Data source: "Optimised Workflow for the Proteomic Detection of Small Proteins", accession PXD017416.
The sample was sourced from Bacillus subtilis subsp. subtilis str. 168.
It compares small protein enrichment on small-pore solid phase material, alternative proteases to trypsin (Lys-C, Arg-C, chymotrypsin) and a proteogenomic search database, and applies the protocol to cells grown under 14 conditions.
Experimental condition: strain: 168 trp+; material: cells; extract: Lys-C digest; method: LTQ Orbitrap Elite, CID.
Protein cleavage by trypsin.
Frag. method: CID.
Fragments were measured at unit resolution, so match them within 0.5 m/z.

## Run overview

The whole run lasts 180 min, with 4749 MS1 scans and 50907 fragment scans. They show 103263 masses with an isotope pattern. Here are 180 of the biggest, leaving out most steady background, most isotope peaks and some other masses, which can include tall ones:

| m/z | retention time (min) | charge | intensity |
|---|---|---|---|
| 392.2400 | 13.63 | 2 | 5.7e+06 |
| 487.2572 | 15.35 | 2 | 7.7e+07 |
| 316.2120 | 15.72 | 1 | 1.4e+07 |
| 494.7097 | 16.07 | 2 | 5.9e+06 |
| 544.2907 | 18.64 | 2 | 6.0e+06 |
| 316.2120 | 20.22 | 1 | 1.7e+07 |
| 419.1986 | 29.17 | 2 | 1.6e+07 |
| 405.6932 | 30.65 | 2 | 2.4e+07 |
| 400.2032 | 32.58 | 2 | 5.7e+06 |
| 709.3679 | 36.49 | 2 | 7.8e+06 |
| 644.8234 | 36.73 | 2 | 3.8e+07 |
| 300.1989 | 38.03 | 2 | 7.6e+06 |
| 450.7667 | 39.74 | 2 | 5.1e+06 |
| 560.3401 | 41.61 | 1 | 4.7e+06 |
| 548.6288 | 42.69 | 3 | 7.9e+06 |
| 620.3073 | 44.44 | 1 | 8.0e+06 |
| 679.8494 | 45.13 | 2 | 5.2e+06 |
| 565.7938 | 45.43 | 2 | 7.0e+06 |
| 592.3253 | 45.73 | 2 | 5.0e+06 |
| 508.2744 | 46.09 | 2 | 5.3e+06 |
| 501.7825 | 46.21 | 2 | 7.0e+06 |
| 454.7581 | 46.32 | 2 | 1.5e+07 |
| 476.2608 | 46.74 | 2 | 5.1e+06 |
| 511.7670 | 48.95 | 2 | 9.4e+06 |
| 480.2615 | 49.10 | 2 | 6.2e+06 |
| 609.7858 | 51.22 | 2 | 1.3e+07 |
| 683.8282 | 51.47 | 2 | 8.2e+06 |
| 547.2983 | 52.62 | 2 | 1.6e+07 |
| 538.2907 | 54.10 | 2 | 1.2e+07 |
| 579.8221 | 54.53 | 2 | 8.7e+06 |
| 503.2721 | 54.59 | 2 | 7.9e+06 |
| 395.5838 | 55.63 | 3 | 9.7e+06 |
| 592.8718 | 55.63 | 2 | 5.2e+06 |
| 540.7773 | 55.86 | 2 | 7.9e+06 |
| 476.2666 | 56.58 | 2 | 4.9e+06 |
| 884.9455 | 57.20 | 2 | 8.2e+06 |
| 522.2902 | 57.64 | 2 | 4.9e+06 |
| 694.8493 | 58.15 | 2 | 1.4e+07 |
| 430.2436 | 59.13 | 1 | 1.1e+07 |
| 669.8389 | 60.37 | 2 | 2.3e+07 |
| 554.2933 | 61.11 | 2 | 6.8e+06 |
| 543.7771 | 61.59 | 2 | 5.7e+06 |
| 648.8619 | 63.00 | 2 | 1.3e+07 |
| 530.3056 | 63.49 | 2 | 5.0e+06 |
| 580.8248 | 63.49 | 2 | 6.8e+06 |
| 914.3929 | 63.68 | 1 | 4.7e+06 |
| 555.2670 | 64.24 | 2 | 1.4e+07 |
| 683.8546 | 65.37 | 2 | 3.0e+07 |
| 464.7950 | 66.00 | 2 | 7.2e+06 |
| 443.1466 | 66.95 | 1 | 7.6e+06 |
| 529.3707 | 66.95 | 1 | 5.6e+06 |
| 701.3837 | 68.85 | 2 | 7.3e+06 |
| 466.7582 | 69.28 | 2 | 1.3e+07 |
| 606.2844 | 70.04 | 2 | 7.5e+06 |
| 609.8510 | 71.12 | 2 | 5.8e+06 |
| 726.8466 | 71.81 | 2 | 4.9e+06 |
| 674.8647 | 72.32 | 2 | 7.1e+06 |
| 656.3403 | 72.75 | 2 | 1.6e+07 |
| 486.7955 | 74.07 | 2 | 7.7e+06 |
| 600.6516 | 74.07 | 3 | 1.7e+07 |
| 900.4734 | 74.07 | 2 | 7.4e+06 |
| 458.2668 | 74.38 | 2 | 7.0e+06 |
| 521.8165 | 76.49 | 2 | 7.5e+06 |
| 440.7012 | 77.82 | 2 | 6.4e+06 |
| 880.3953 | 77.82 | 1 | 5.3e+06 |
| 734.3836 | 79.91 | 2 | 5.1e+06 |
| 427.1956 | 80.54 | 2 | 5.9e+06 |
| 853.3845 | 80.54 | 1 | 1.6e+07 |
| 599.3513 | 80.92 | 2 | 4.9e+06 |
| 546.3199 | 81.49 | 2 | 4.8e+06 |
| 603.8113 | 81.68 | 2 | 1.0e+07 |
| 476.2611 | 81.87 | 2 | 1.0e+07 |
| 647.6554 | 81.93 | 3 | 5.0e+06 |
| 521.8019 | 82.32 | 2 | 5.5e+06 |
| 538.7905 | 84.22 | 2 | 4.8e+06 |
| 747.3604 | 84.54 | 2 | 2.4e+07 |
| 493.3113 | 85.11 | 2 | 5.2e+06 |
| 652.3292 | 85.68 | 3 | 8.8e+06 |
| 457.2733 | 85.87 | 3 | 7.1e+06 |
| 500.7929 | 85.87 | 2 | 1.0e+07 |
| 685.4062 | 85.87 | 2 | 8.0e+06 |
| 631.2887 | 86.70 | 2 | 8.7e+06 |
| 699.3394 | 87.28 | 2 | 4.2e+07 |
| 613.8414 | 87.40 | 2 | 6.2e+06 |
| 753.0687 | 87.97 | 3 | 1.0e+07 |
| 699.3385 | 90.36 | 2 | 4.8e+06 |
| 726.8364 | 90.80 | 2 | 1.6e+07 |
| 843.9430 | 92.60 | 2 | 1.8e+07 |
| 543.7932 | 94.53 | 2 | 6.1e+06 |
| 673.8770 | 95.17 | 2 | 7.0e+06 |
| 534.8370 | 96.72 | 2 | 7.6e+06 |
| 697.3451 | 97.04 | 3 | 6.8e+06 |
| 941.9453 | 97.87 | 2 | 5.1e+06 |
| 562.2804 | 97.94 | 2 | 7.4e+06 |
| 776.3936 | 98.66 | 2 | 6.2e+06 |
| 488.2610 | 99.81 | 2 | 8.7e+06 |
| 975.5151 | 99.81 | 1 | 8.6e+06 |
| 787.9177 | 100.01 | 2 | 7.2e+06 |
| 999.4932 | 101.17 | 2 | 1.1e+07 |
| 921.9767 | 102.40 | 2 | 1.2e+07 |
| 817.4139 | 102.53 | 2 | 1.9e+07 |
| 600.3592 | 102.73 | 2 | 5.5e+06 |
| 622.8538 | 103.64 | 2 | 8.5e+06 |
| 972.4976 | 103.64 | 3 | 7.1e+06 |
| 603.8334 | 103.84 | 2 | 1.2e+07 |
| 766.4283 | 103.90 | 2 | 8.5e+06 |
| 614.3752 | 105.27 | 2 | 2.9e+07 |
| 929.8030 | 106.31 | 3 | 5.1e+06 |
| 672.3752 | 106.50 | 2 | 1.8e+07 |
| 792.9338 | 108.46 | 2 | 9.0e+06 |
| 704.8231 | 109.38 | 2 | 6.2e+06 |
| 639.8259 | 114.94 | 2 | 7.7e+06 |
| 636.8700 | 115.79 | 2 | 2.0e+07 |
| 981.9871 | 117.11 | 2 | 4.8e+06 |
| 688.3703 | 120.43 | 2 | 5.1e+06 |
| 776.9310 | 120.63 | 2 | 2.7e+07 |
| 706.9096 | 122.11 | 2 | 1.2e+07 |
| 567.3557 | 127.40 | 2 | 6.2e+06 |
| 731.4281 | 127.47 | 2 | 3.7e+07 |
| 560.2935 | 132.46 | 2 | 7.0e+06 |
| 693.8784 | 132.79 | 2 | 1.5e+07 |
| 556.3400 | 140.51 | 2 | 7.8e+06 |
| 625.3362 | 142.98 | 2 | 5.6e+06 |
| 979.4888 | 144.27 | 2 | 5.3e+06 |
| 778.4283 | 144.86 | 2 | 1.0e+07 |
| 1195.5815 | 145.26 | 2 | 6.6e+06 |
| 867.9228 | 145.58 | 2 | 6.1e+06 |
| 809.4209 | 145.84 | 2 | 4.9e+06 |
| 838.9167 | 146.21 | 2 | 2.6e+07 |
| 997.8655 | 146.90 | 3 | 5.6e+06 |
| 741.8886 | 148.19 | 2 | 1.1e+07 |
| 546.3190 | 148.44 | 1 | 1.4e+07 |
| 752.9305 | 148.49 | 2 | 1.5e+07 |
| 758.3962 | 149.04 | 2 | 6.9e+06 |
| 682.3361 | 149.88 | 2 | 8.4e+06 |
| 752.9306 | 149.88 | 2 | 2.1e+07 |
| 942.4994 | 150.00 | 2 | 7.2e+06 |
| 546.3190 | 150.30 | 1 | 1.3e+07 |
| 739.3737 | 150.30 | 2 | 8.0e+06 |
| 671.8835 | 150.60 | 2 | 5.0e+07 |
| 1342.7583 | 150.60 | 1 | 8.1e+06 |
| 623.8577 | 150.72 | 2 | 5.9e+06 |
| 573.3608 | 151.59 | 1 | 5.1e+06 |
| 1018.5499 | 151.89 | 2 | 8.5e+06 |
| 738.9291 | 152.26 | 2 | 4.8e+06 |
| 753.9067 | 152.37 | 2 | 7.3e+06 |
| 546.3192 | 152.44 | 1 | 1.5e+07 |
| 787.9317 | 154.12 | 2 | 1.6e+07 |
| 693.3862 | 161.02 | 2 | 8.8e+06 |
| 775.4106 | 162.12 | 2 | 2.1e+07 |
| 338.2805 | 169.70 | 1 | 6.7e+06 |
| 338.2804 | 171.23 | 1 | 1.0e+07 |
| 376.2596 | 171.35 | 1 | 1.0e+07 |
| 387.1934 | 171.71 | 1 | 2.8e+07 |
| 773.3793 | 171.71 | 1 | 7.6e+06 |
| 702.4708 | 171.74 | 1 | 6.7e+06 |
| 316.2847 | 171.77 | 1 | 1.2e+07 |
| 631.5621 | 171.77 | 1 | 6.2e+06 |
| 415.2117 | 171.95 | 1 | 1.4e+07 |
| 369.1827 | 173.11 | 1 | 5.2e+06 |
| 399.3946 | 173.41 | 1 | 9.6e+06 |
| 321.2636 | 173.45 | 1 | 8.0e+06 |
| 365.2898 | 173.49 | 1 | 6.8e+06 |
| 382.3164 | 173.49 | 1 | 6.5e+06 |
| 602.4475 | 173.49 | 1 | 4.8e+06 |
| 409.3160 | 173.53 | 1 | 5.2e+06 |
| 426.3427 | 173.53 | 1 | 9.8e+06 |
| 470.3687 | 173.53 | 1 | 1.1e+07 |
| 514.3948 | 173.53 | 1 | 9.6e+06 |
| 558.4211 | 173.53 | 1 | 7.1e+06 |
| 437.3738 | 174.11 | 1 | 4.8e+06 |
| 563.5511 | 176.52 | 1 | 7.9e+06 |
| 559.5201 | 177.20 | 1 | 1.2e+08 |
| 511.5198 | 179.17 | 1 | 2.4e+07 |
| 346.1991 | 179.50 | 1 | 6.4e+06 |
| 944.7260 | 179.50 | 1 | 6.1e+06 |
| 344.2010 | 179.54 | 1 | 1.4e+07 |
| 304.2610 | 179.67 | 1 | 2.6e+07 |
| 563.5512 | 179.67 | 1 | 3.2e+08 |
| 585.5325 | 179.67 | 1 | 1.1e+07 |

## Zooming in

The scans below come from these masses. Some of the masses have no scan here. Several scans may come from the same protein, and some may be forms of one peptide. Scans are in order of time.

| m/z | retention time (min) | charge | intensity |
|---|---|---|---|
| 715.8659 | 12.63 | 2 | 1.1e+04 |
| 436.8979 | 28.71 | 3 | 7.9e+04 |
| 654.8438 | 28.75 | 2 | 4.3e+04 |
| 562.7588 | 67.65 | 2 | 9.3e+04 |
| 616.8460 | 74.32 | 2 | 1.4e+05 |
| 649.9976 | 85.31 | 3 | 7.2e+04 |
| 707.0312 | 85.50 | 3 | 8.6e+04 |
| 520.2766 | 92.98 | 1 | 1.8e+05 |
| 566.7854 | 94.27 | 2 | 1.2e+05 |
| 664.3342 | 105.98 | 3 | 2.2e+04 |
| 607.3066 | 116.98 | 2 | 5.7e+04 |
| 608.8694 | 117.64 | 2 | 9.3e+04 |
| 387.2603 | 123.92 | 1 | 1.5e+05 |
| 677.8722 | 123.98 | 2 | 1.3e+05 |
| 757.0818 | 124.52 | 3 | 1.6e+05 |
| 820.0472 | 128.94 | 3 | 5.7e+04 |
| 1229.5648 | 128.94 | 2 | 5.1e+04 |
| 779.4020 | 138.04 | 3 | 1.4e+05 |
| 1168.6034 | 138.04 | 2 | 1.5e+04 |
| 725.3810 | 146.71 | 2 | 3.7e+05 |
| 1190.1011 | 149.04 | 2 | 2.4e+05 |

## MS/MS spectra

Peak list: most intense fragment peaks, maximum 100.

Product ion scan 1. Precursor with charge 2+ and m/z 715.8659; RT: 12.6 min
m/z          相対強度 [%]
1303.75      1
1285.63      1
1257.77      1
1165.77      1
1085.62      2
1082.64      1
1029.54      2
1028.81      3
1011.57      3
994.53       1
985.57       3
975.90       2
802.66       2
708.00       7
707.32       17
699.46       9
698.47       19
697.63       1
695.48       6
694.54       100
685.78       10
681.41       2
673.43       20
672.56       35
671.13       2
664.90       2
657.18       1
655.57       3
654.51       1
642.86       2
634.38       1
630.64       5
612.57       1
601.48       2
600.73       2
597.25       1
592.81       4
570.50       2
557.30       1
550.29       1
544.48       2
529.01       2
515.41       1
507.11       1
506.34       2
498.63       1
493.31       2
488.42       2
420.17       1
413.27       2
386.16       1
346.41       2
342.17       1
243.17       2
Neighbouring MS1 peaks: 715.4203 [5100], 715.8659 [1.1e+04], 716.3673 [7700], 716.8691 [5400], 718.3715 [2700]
Peaks accounted for: -
Shortlist: none found

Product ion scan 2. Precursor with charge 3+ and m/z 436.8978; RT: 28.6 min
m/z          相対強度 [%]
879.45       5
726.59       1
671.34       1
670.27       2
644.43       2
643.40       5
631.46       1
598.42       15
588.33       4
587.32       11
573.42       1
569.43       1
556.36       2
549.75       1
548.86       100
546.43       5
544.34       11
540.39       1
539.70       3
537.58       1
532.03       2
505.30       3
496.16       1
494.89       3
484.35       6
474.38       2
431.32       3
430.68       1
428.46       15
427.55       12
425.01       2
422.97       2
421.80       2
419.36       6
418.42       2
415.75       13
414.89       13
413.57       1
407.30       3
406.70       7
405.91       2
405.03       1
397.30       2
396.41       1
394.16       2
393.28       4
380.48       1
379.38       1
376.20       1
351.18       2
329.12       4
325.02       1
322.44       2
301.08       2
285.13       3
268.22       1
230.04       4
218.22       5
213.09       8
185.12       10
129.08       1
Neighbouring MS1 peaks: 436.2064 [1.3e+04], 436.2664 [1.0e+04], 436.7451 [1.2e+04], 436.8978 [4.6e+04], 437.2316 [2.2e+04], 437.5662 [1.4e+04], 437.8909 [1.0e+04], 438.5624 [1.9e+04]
Peaks accounted for:
ion	m/z
y2	218.22
y8++	484.35
y9++	548.86
y10++	598.42
b2	213.09
b7++	407.30
b9++	546.43
a2	185.12
Shortlist:
- LVESREVYDAK (prob. 0.98)

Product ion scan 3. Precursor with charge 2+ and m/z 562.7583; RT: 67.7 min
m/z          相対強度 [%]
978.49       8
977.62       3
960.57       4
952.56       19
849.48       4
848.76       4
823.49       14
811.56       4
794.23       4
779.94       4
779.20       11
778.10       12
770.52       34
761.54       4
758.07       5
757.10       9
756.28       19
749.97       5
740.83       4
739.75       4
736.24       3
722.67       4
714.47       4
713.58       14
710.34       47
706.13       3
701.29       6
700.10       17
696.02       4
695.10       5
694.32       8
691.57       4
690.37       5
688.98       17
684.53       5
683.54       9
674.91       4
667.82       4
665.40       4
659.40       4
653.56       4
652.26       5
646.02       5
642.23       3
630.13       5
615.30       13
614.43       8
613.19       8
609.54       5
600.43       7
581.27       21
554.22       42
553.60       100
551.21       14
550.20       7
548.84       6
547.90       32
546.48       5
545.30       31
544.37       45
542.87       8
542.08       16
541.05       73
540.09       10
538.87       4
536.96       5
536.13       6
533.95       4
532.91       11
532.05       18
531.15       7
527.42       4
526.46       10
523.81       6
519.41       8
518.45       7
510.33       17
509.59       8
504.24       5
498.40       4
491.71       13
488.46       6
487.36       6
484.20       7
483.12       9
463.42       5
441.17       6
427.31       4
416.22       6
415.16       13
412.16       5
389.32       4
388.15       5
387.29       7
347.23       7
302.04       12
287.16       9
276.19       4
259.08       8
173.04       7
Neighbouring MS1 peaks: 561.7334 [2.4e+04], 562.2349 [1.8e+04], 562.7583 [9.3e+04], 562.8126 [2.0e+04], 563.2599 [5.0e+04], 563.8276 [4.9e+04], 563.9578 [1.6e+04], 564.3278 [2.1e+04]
Peaks accounted for:
ion	m/z
y2	276.19
y3	347.23
y4	510.33
y5	581.27
y6	710.34
y7	823.49
y8	952.56
b1	173.04
b2	302.04
b3	415.16
b4	544.37
b5	615.30
b7	849.48
b8	978.49
a3	387.29
p-H2O++	553.60
Shortlist:
- [Carbamyl]-EEIEAYAEK (prob. 0.90)

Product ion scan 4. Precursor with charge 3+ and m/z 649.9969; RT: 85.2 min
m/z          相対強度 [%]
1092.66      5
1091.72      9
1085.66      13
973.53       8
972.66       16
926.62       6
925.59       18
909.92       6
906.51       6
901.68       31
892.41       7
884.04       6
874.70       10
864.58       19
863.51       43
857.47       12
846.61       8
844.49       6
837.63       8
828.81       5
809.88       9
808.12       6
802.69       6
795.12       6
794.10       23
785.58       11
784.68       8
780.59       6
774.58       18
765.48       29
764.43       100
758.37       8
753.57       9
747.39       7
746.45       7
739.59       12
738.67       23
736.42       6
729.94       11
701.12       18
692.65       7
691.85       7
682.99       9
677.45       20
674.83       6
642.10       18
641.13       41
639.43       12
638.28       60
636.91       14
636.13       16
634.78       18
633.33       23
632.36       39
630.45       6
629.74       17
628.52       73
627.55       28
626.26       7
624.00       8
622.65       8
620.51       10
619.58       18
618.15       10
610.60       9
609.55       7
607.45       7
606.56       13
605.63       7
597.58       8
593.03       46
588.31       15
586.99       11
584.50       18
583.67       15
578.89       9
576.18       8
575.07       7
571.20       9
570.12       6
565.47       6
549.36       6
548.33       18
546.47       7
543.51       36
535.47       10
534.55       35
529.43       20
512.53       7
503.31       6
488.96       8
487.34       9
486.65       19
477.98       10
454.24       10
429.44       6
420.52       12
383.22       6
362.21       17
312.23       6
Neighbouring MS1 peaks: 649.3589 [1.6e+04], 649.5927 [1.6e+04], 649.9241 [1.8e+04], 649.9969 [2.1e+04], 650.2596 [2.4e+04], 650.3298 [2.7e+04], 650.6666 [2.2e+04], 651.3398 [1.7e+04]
Peaks accounted for:
ion	m/z
y3	362.21
y4	548.33
y5	677.45
y6	764.43
y7	863.51
y8++	488.96
y9	1091.72
y9++	546.47
y11++	632.36
y15++	874.70
b5	571.20
b8	857.47
b8++	429.44
b9	972.66
b10	1085.66
b10++	543.51
b11++	593.03
b13++	701.12
b14++	794.10
b15++	837.63
b16++	901.68
y6-NH3	747.39
b10-H2O++	534.55
y4 isotope	549.36
y6 isotope	765.48
y7 isotope	864.58
b9 isotope	973.53
y9 isotope	1092.66
Shortlist:
- AERTLNTADIVSEWSQK (prob. 0.99)

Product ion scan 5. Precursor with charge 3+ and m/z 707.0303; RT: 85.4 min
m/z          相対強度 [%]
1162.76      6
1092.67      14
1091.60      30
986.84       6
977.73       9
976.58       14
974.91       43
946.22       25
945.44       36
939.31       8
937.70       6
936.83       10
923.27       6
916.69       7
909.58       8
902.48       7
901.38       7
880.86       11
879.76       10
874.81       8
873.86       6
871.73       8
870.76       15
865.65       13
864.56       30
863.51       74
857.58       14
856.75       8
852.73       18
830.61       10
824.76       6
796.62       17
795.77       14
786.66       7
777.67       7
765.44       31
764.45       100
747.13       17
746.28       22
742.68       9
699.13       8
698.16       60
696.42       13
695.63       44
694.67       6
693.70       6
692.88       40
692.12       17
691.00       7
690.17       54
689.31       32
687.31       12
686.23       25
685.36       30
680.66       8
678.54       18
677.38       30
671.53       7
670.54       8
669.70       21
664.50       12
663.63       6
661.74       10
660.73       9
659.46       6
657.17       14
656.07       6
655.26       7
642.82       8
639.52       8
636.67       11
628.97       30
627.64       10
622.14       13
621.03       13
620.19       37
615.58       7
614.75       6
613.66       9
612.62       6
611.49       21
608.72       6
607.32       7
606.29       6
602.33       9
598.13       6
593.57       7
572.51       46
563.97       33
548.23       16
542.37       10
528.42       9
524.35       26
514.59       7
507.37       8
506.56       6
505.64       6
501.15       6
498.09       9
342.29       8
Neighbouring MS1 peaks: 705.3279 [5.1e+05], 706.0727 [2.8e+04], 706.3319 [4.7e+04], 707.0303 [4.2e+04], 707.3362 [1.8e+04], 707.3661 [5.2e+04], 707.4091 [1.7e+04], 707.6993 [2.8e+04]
Peaks accounted for:
ion	m/z
y4	548.23
y5	677.38
y6	764.45
y7	863.51
y8	976.58
y9	1091.60
y10	1162.76
y12++	689.31
y14++	796.62
y15++	874.81
y17++	974.91
b4	528.42
b10++	572.51
b11++	628.97
b14++	786.66
b15++	879.76
y5-H2O	659.46
y6 isotope	765.44
y7 isotope	864.56
y8 isotope	977.73
y9 isotope	1092.67
Shortlist:
- [Carbamyl]-KAERTLNTADIVSEWSQK (prob. 0.45)
- K[Carbamyl]AERTLNTADIVSEWSQK (prob. 0.30)
- another sequence or form (prob. 0.25)
The peaks do not settle the modification site.

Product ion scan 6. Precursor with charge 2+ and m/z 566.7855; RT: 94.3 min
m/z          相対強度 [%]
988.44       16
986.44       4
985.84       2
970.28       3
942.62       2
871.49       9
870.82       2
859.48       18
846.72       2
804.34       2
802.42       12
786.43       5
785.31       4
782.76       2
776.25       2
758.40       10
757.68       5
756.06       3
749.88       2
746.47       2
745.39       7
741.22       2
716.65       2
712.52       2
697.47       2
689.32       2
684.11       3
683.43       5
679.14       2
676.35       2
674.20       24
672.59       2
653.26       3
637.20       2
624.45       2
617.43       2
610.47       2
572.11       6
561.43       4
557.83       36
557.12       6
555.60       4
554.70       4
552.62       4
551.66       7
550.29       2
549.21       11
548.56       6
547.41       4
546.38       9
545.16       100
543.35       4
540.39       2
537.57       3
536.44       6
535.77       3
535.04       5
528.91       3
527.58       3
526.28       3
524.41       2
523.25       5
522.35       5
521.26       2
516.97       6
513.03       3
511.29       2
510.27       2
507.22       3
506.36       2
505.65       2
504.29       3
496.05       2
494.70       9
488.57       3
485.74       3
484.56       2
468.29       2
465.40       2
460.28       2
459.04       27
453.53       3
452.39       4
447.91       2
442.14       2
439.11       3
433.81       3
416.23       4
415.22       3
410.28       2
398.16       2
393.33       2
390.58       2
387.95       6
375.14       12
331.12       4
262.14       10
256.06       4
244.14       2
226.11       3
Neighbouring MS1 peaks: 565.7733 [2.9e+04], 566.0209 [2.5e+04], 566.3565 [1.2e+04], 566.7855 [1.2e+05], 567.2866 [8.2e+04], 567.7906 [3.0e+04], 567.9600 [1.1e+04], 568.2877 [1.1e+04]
Peaks accounted for:
ion	m/z
y2	262.14
y3	375.14
y5	674.20
y6	745.39
y7	802.42
y8	859.48
y9	988.44
y9++	494.70
b3	331.12
b5	459.04
b7	758.40
b8	871.49
b9	986.44
b2-H2O	256.06
p-H2O++	557.83
y6 isotope	746.47
Shortlist:
- [Carbamyl]-TEGGAIWLDK (prob. 0.90)

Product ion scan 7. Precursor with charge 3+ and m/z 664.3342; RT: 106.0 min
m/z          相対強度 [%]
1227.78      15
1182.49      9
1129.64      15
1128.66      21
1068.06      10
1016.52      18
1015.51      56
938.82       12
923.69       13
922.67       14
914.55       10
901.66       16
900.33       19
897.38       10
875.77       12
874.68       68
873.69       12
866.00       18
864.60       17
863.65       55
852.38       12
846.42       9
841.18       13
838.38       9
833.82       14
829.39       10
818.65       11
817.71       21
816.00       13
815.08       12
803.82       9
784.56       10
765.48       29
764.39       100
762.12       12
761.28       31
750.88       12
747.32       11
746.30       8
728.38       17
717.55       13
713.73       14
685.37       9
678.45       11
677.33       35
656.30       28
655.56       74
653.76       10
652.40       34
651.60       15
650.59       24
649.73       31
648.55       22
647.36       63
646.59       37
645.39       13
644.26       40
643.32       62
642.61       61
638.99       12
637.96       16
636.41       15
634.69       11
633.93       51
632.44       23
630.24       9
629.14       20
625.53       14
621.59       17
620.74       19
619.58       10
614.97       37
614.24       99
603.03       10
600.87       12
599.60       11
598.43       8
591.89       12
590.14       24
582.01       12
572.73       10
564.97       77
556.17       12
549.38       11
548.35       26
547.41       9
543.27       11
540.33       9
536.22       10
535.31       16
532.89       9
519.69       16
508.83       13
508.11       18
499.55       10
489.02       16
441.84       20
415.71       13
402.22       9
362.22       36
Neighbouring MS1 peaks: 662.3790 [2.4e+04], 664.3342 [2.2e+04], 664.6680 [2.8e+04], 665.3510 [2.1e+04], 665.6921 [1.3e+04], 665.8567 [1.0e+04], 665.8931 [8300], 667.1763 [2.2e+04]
Compared with scan 4, the neutral mass is about 43.01 Da heavier. Recurring here: scan 4's y3, y4, y5, y6, y7, y8++, y11++ and y15++. Moved by the same mass, divided by the ion's charge: scan 4's b9 to 1015.51, b10 to 1128.66, b10++ to 564.97.
Peaks accounted for:
ion	m/z
y3	362.22
y4	548.35
y5	677.33
y6	764.39
y7	863.65
y8++	489.02
y10++	582.01
y11++	632.44
y15++	874.68
b6	728.38
b7	829.39
b9	1015.51
b10	1128.66
b10++	564.97
y6-NH3	747.32
y7-NH3	846.42
b11++ or b5	614.24
y4 isotope	549.38
y5 isotope	678.45
y6 isotope	765.48
y7 isotope	864.60
b9 isotope	1016.52
b10 isotope	1129.64
Shortlist:
- [Carbamyl]-AERTLNTADIVSEWSQK (prob. 0.65)
- another sequence or form (prob. 0.35)

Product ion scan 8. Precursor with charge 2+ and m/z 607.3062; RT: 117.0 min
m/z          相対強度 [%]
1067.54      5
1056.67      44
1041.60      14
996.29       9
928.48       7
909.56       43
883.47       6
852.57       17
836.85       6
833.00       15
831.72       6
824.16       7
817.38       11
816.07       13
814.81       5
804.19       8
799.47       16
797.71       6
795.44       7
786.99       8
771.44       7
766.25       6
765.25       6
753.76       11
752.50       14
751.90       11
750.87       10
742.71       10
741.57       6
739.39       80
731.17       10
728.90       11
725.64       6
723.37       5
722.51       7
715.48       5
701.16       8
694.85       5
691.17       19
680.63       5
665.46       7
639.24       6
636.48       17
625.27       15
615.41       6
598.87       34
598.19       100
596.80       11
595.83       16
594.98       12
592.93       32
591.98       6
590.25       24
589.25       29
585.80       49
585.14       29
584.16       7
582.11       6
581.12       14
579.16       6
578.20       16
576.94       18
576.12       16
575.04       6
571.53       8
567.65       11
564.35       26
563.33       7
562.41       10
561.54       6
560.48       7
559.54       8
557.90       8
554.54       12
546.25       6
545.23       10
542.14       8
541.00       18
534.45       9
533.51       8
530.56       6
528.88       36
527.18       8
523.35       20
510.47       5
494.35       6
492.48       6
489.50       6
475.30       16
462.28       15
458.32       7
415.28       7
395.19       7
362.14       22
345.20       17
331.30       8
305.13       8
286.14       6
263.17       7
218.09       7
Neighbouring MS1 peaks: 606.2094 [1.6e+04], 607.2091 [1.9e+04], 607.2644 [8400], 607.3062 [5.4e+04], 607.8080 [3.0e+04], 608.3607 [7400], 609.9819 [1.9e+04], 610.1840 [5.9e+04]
Peaks accounted for:
ion	m/z
y2	218.09
y3	331.30
y4	462.28
y5	625.27
y6	739.39
y7	852.57
y8	909.56
y9	1056.67
y9++	528.88
b2	305.13
b3	362.14
b4	475.30
b5	589.25
b6	752.50
b7	883.47
b9	1067.54
y6-NH3	722.51
b3-NH3	345.20
b4-NH3	458.32
p-H2O++	598.19
Shortlist:
- [Carbamyl]-NFGINYMLAK (prob. 0.85)
- another sequence or form (prob. 0.15)

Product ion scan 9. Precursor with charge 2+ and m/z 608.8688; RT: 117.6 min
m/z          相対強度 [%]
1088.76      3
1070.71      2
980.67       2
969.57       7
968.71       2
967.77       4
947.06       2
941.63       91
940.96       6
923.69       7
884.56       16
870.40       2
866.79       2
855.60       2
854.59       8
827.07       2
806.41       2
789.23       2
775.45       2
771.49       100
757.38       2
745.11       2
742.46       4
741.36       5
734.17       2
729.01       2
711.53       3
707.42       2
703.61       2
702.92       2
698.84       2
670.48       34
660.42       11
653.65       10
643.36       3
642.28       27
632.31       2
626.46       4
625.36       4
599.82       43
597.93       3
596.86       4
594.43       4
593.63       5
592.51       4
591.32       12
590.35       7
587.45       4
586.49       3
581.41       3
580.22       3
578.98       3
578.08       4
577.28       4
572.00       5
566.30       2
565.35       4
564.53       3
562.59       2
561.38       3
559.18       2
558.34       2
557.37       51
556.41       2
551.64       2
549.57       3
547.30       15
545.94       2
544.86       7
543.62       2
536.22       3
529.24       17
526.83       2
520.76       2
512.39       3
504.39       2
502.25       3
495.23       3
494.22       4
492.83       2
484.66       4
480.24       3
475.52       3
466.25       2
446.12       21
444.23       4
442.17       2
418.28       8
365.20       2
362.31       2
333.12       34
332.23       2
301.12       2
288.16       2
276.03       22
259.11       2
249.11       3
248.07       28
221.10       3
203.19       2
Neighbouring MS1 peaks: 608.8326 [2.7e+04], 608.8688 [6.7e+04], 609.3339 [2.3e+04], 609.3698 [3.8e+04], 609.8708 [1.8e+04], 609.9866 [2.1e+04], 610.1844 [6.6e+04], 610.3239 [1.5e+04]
Peaks accounted for:
ion	m/z
y5	557.37
y6	670.48
y7	771.49
y8	884.56
y9	941.63
y10	1088.76
y10++	544.86
b2	276.03
b3	333.12
b4	446.12
b5	547.30
b6	660.42
b8	870.40
b9	969.57
b5-H2O	529.24
b6-H2O	642.28
a4	418.28
y2 or a2	248.07
p-H2O++	599.82
y5 isotope	558.34
b6-H2O isotope	643.36
Shortlist:
- [Carbamidomethyl]-AFGLTIPLVTK (prob. 0.85)
- another sequence or form (prob. 0.15)

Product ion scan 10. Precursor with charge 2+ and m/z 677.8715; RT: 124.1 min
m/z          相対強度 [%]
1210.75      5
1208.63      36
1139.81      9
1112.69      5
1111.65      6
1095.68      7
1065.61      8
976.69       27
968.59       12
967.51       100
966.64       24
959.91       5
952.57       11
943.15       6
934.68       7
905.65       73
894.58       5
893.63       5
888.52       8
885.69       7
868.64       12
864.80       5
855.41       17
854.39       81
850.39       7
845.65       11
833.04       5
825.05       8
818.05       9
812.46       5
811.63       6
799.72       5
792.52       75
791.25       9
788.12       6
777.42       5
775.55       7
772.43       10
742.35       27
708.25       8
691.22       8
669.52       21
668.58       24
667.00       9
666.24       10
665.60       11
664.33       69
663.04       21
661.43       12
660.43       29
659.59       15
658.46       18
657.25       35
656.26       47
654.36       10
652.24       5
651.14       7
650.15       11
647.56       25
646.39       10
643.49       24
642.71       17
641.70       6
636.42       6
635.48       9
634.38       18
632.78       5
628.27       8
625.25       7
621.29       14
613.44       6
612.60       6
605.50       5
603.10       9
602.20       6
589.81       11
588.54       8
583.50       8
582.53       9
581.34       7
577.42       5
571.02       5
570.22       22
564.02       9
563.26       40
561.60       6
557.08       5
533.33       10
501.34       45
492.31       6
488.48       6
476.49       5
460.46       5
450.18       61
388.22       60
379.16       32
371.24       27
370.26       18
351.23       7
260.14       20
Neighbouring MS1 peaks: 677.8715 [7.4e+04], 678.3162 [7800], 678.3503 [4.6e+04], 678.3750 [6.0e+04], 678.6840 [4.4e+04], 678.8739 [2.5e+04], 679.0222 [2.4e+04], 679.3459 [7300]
Peaks accounted for:
ion	m/z
y2	260.14
y3	388.22
y4	501.34
y5	664.33
y6	792.52
y7	905.65
y8	976.69
y10	1210.75
b3	379.16
b4	450.18
b5	563.26
b6	691.22
b7	854.39
b8	967.51
b9	1095.68
b10	1208.63
y3-H2O	370.26
y3-NH3	371.24
y5-H2O	646.39
y7-NH3	888.52
a3	351.23
b7 isotope	855.41
b8 isotope	968.59
Shortlist:
- [Carbamyl]-TAYAIQYLQLK (prob. 0.90)

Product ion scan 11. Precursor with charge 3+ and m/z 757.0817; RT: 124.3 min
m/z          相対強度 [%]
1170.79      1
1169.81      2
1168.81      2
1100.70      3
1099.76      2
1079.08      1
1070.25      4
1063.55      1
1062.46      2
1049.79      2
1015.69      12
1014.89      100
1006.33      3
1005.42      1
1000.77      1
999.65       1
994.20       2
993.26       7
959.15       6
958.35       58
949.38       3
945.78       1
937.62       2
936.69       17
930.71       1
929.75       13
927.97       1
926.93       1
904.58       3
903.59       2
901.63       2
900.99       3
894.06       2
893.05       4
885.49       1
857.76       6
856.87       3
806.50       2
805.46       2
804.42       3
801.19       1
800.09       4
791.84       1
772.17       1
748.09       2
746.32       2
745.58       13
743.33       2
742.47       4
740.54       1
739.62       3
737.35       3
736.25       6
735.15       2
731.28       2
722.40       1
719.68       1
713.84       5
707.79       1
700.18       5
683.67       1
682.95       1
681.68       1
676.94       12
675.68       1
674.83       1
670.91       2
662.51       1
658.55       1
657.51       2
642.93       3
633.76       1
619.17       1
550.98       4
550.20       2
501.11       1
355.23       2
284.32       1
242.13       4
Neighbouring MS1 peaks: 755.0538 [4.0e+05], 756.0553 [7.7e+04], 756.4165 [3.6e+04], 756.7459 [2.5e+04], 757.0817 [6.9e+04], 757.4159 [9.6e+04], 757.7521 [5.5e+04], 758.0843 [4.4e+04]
Peaks accounted for:
ion	m/z
y12++	642.93
y13++	736.25
y14++	800.09
y15++	857.76
y16++	900.99
y17++	929.75
y18++	958.35
y19++	1014.89
b2	242.13
b3	355.23
y19+++ or b13-H2O++	676.94
Shortlist:
- LQIGGSDQWGNITAGLELIRK (prob. 0.99)

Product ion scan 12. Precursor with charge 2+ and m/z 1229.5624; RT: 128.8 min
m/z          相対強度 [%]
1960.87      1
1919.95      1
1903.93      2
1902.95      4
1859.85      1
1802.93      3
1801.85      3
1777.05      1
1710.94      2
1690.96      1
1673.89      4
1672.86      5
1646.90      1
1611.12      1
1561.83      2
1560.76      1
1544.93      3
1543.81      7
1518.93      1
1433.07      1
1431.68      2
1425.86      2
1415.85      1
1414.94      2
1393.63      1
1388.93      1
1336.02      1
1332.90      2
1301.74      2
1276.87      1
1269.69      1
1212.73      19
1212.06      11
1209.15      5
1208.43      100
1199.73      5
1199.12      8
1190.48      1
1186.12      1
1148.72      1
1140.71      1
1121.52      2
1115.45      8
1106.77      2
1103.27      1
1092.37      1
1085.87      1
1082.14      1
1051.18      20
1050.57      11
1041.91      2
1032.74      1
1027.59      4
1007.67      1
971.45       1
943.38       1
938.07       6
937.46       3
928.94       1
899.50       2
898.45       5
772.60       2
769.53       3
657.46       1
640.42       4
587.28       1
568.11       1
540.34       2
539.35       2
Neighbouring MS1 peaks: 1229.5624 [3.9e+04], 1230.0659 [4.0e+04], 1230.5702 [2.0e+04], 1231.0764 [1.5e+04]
Peaks accounted for:
ion	m/z
y6	640.42
y7	769.53
y8	898.45
y9	1027.59
y15	1710.94
y16++	937.46
y18++	1050.57
y19++	1115.45
b16	1919.95
b11-NH3	1301.74
b13-NH3	1543.81
b14-NH3	1672.86
b15-NH3	1801.85
b16-NH3	1902.95
y8 isotope	899.50
b13-NH3 isotope	1544.93
b14-NH3 isotope	1673.89
b15-NH3 isotope	1802.93
b16-NH3 isotope	1903.93
Shortlist:
- [Carbamyl]-GEEPEYTALRELEEETGYTAK (prob. 0.85)
- another sequence or form (prob. 0.15)

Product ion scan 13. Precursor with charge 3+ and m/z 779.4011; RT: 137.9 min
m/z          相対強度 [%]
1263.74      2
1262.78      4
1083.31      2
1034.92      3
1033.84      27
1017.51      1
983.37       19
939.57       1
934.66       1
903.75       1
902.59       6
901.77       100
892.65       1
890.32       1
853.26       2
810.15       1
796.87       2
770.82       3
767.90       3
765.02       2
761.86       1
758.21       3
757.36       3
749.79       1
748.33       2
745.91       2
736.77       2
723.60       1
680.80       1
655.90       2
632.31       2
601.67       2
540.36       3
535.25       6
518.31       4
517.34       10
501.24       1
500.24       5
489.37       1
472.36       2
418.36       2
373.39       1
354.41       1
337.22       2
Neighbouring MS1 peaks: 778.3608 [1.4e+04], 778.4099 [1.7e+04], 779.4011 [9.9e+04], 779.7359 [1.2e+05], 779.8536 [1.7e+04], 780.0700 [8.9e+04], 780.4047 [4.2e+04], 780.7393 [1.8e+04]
Peaks accounted for:
ion	m/z
y10	1262.78
y13++	796.87
y15++	901.77
y16++	983.37
y17++	1033.84
b5	535.25
b5-H2O	517.34
y10 isotope	1263.74
Shortlist:
- GNVTYPITIDPSVWIFDDRK (prob. 0.99)

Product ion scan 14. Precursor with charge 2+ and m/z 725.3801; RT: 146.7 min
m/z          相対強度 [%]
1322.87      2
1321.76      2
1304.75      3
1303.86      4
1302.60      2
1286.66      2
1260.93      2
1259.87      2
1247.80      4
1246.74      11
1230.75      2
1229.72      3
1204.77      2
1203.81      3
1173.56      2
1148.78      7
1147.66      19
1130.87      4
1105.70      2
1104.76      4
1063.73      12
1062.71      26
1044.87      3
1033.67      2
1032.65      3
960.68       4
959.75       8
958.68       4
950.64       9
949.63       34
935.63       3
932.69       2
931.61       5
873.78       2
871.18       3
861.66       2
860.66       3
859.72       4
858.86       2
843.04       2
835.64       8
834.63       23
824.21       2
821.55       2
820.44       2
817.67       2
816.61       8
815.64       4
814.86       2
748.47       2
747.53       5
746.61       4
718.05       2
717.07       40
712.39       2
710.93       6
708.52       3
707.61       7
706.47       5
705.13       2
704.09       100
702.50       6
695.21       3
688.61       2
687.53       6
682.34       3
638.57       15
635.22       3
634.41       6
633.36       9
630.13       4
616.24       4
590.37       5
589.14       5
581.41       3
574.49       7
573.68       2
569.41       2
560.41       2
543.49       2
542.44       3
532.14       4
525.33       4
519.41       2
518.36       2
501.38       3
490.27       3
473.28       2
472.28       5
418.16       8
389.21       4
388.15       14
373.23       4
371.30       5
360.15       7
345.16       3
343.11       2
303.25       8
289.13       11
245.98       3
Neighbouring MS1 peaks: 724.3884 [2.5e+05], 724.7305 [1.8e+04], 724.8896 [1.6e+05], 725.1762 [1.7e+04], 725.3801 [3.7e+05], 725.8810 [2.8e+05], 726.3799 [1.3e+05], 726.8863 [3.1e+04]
Peaks accounted for:
ion	m/z
y3	303.25
y5	574.49
y6	687.53
y7	834.63
y8	949.63
y9	1062.71
y11++	638.57
b2	289.13
b3	388.15
b4	501.38
b8	1032.65
b9	1147.66
b10	1246.74
b11	1303.86
y7-H2O	816.61
y8-H2O	931.61
b3-NH3	371.30
b10-NH3	1229.72
b3 isotope	389.21
y6 isotope	688.61
y7-H2O isotope	817.67
y7 isotope	835.64
y8 isotope	950.64
b8 isotope	1033.67
y9 isotope	1063.73
b9 isotope	1148.78
b10-NH3 isotope	1230.75
b10 isotope	1247.80
b11 isotope	1304.75
Shortlist:
- [Carbamyl]-MNVIDFLRDVGK (prob. 0.90)

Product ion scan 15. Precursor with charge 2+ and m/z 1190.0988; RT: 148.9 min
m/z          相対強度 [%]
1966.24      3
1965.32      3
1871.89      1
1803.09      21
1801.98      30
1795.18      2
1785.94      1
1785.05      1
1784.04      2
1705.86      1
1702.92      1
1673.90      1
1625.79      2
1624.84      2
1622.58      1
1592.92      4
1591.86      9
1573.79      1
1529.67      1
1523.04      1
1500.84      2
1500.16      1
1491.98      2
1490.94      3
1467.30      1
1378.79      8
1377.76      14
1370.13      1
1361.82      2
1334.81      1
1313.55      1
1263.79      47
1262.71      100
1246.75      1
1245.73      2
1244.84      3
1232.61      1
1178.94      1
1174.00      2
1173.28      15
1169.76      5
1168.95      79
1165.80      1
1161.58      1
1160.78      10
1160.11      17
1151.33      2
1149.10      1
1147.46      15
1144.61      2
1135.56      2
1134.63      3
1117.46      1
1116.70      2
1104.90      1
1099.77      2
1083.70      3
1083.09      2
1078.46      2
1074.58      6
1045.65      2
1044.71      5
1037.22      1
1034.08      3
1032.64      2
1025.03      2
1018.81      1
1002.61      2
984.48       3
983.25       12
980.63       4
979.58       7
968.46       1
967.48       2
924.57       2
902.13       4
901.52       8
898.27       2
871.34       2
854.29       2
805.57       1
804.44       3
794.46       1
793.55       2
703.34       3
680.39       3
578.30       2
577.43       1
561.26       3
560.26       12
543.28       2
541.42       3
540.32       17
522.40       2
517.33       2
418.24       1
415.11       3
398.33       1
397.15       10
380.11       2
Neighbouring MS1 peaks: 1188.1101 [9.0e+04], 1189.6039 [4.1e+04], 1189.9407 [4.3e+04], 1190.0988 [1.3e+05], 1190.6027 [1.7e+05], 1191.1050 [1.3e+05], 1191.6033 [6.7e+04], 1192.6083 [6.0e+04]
Relative to scan 13, this peptide measures about 43.00 Da heavier. Shared peaks include that scan's y10, y15++ and y16++. Moved by the same mass: scan 13's b5 to 578.30.
Peaks accounted for:
ion	m/z
y5	680.39
y6	793.55
y7	979.58
y10	1262.71
y11	1377.76
y12	1490.94
y13	1591.86
y15	1801.98
y15++	901.52
y16++	983.25
y18++	1083.09
b4	415.11
b5	578.30
b9	1002.61
y10-H2O	1244.84
y15-H2O	1784.04
b4-H2O	397.15
b5-H2O	560.26
b4-H2O isotope	398.33
y6 isotope	794.46
y7 isotope	980.63
y10 isotope	1263.79
y11 isotope	1378.79
y12 isotope	1491.98
y13 isotope	1592.92
y15 isotope	1803.09
Shortlist:
- [Carbamyl]-GNVTYPITIDPSVWIFDDRK (prob. 0.75)
- another sequence or form (prob. 0.25)

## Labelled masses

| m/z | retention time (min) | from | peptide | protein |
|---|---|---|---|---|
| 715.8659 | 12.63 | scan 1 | unknown | - |
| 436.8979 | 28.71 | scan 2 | LVESREVYDAK | nudF |
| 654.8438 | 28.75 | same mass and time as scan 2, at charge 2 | LVESREVYDAK | nudF |
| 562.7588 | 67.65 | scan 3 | [Carbamyl]-EEIEAYAEK | tyrS1 |
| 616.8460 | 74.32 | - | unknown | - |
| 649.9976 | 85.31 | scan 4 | AERTLNTADIVSEWSQK | tyrS1 |
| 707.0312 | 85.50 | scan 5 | [Carbamyl]-KAERTLNTADIVSEWSQK (only a guess) | tyrS1, if the peptide is right |
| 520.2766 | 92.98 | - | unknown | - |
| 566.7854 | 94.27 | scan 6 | [Carbamyl]-TEGGAIWLDK | tyrS1 |
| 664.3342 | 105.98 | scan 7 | [Carbamyl]-AERTLNTADIVSEWSQK (uncertain) | tyrS1, if the peptide is right |
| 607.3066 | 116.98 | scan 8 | [Carbamyl]-NFGINYMLAK | tyrS1 |
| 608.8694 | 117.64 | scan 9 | [Carbamidomethyl]-AFGLTIPLVTK | tyrS1 |
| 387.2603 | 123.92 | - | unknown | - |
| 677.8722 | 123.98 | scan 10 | [Carbamyl]-TAYAIQYLQLK | nudF |
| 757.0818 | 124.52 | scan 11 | LQIGGSDQWGNITAGLELIRK | tyrS1 |
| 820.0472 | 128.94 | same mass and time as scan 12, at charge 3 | [Carbamyl]-GEEPEYTALRELEEETGYTAK | nudF |
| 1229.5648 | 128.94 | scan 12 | [Carbamyl]-GEEPEYTALRELEEETGYTAK | nudF |
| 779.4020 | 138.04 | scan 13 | GNVTYPITIDPSVWIFDDRK | ylaL |
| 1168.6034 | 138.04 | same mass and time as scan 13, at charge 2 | GNVTYPITIDPSVWIFDDRK | ylaL |
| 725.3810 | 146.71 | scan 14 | [Carbamyl]-MNVIDFLRDVGK | tyrS1 |
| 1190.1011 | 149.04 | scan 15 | [Carbamyl]-GNVTYPITIDPSVWIFDDRK (uncertain) | ylaL, if the peptide is right |

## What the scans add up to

- Scans 2, 10 and 12: 3 peptides of ADP-ribose pyrophosphatase (nudF, P54570). These scans cover residues 82-102 and 157-178 of its 185 residues.
- Scans 3, 4, 6, 8, 9, 11 and 14: 7 peptides of Tyrosine--tRNA ligase 1 (tyrS1, P22326). These scans cover residues 85-101, 131-152, 189-209, 217-227, 236-245 and 278-286 of its 422 residues. Scans 5 and 7 may belong here too.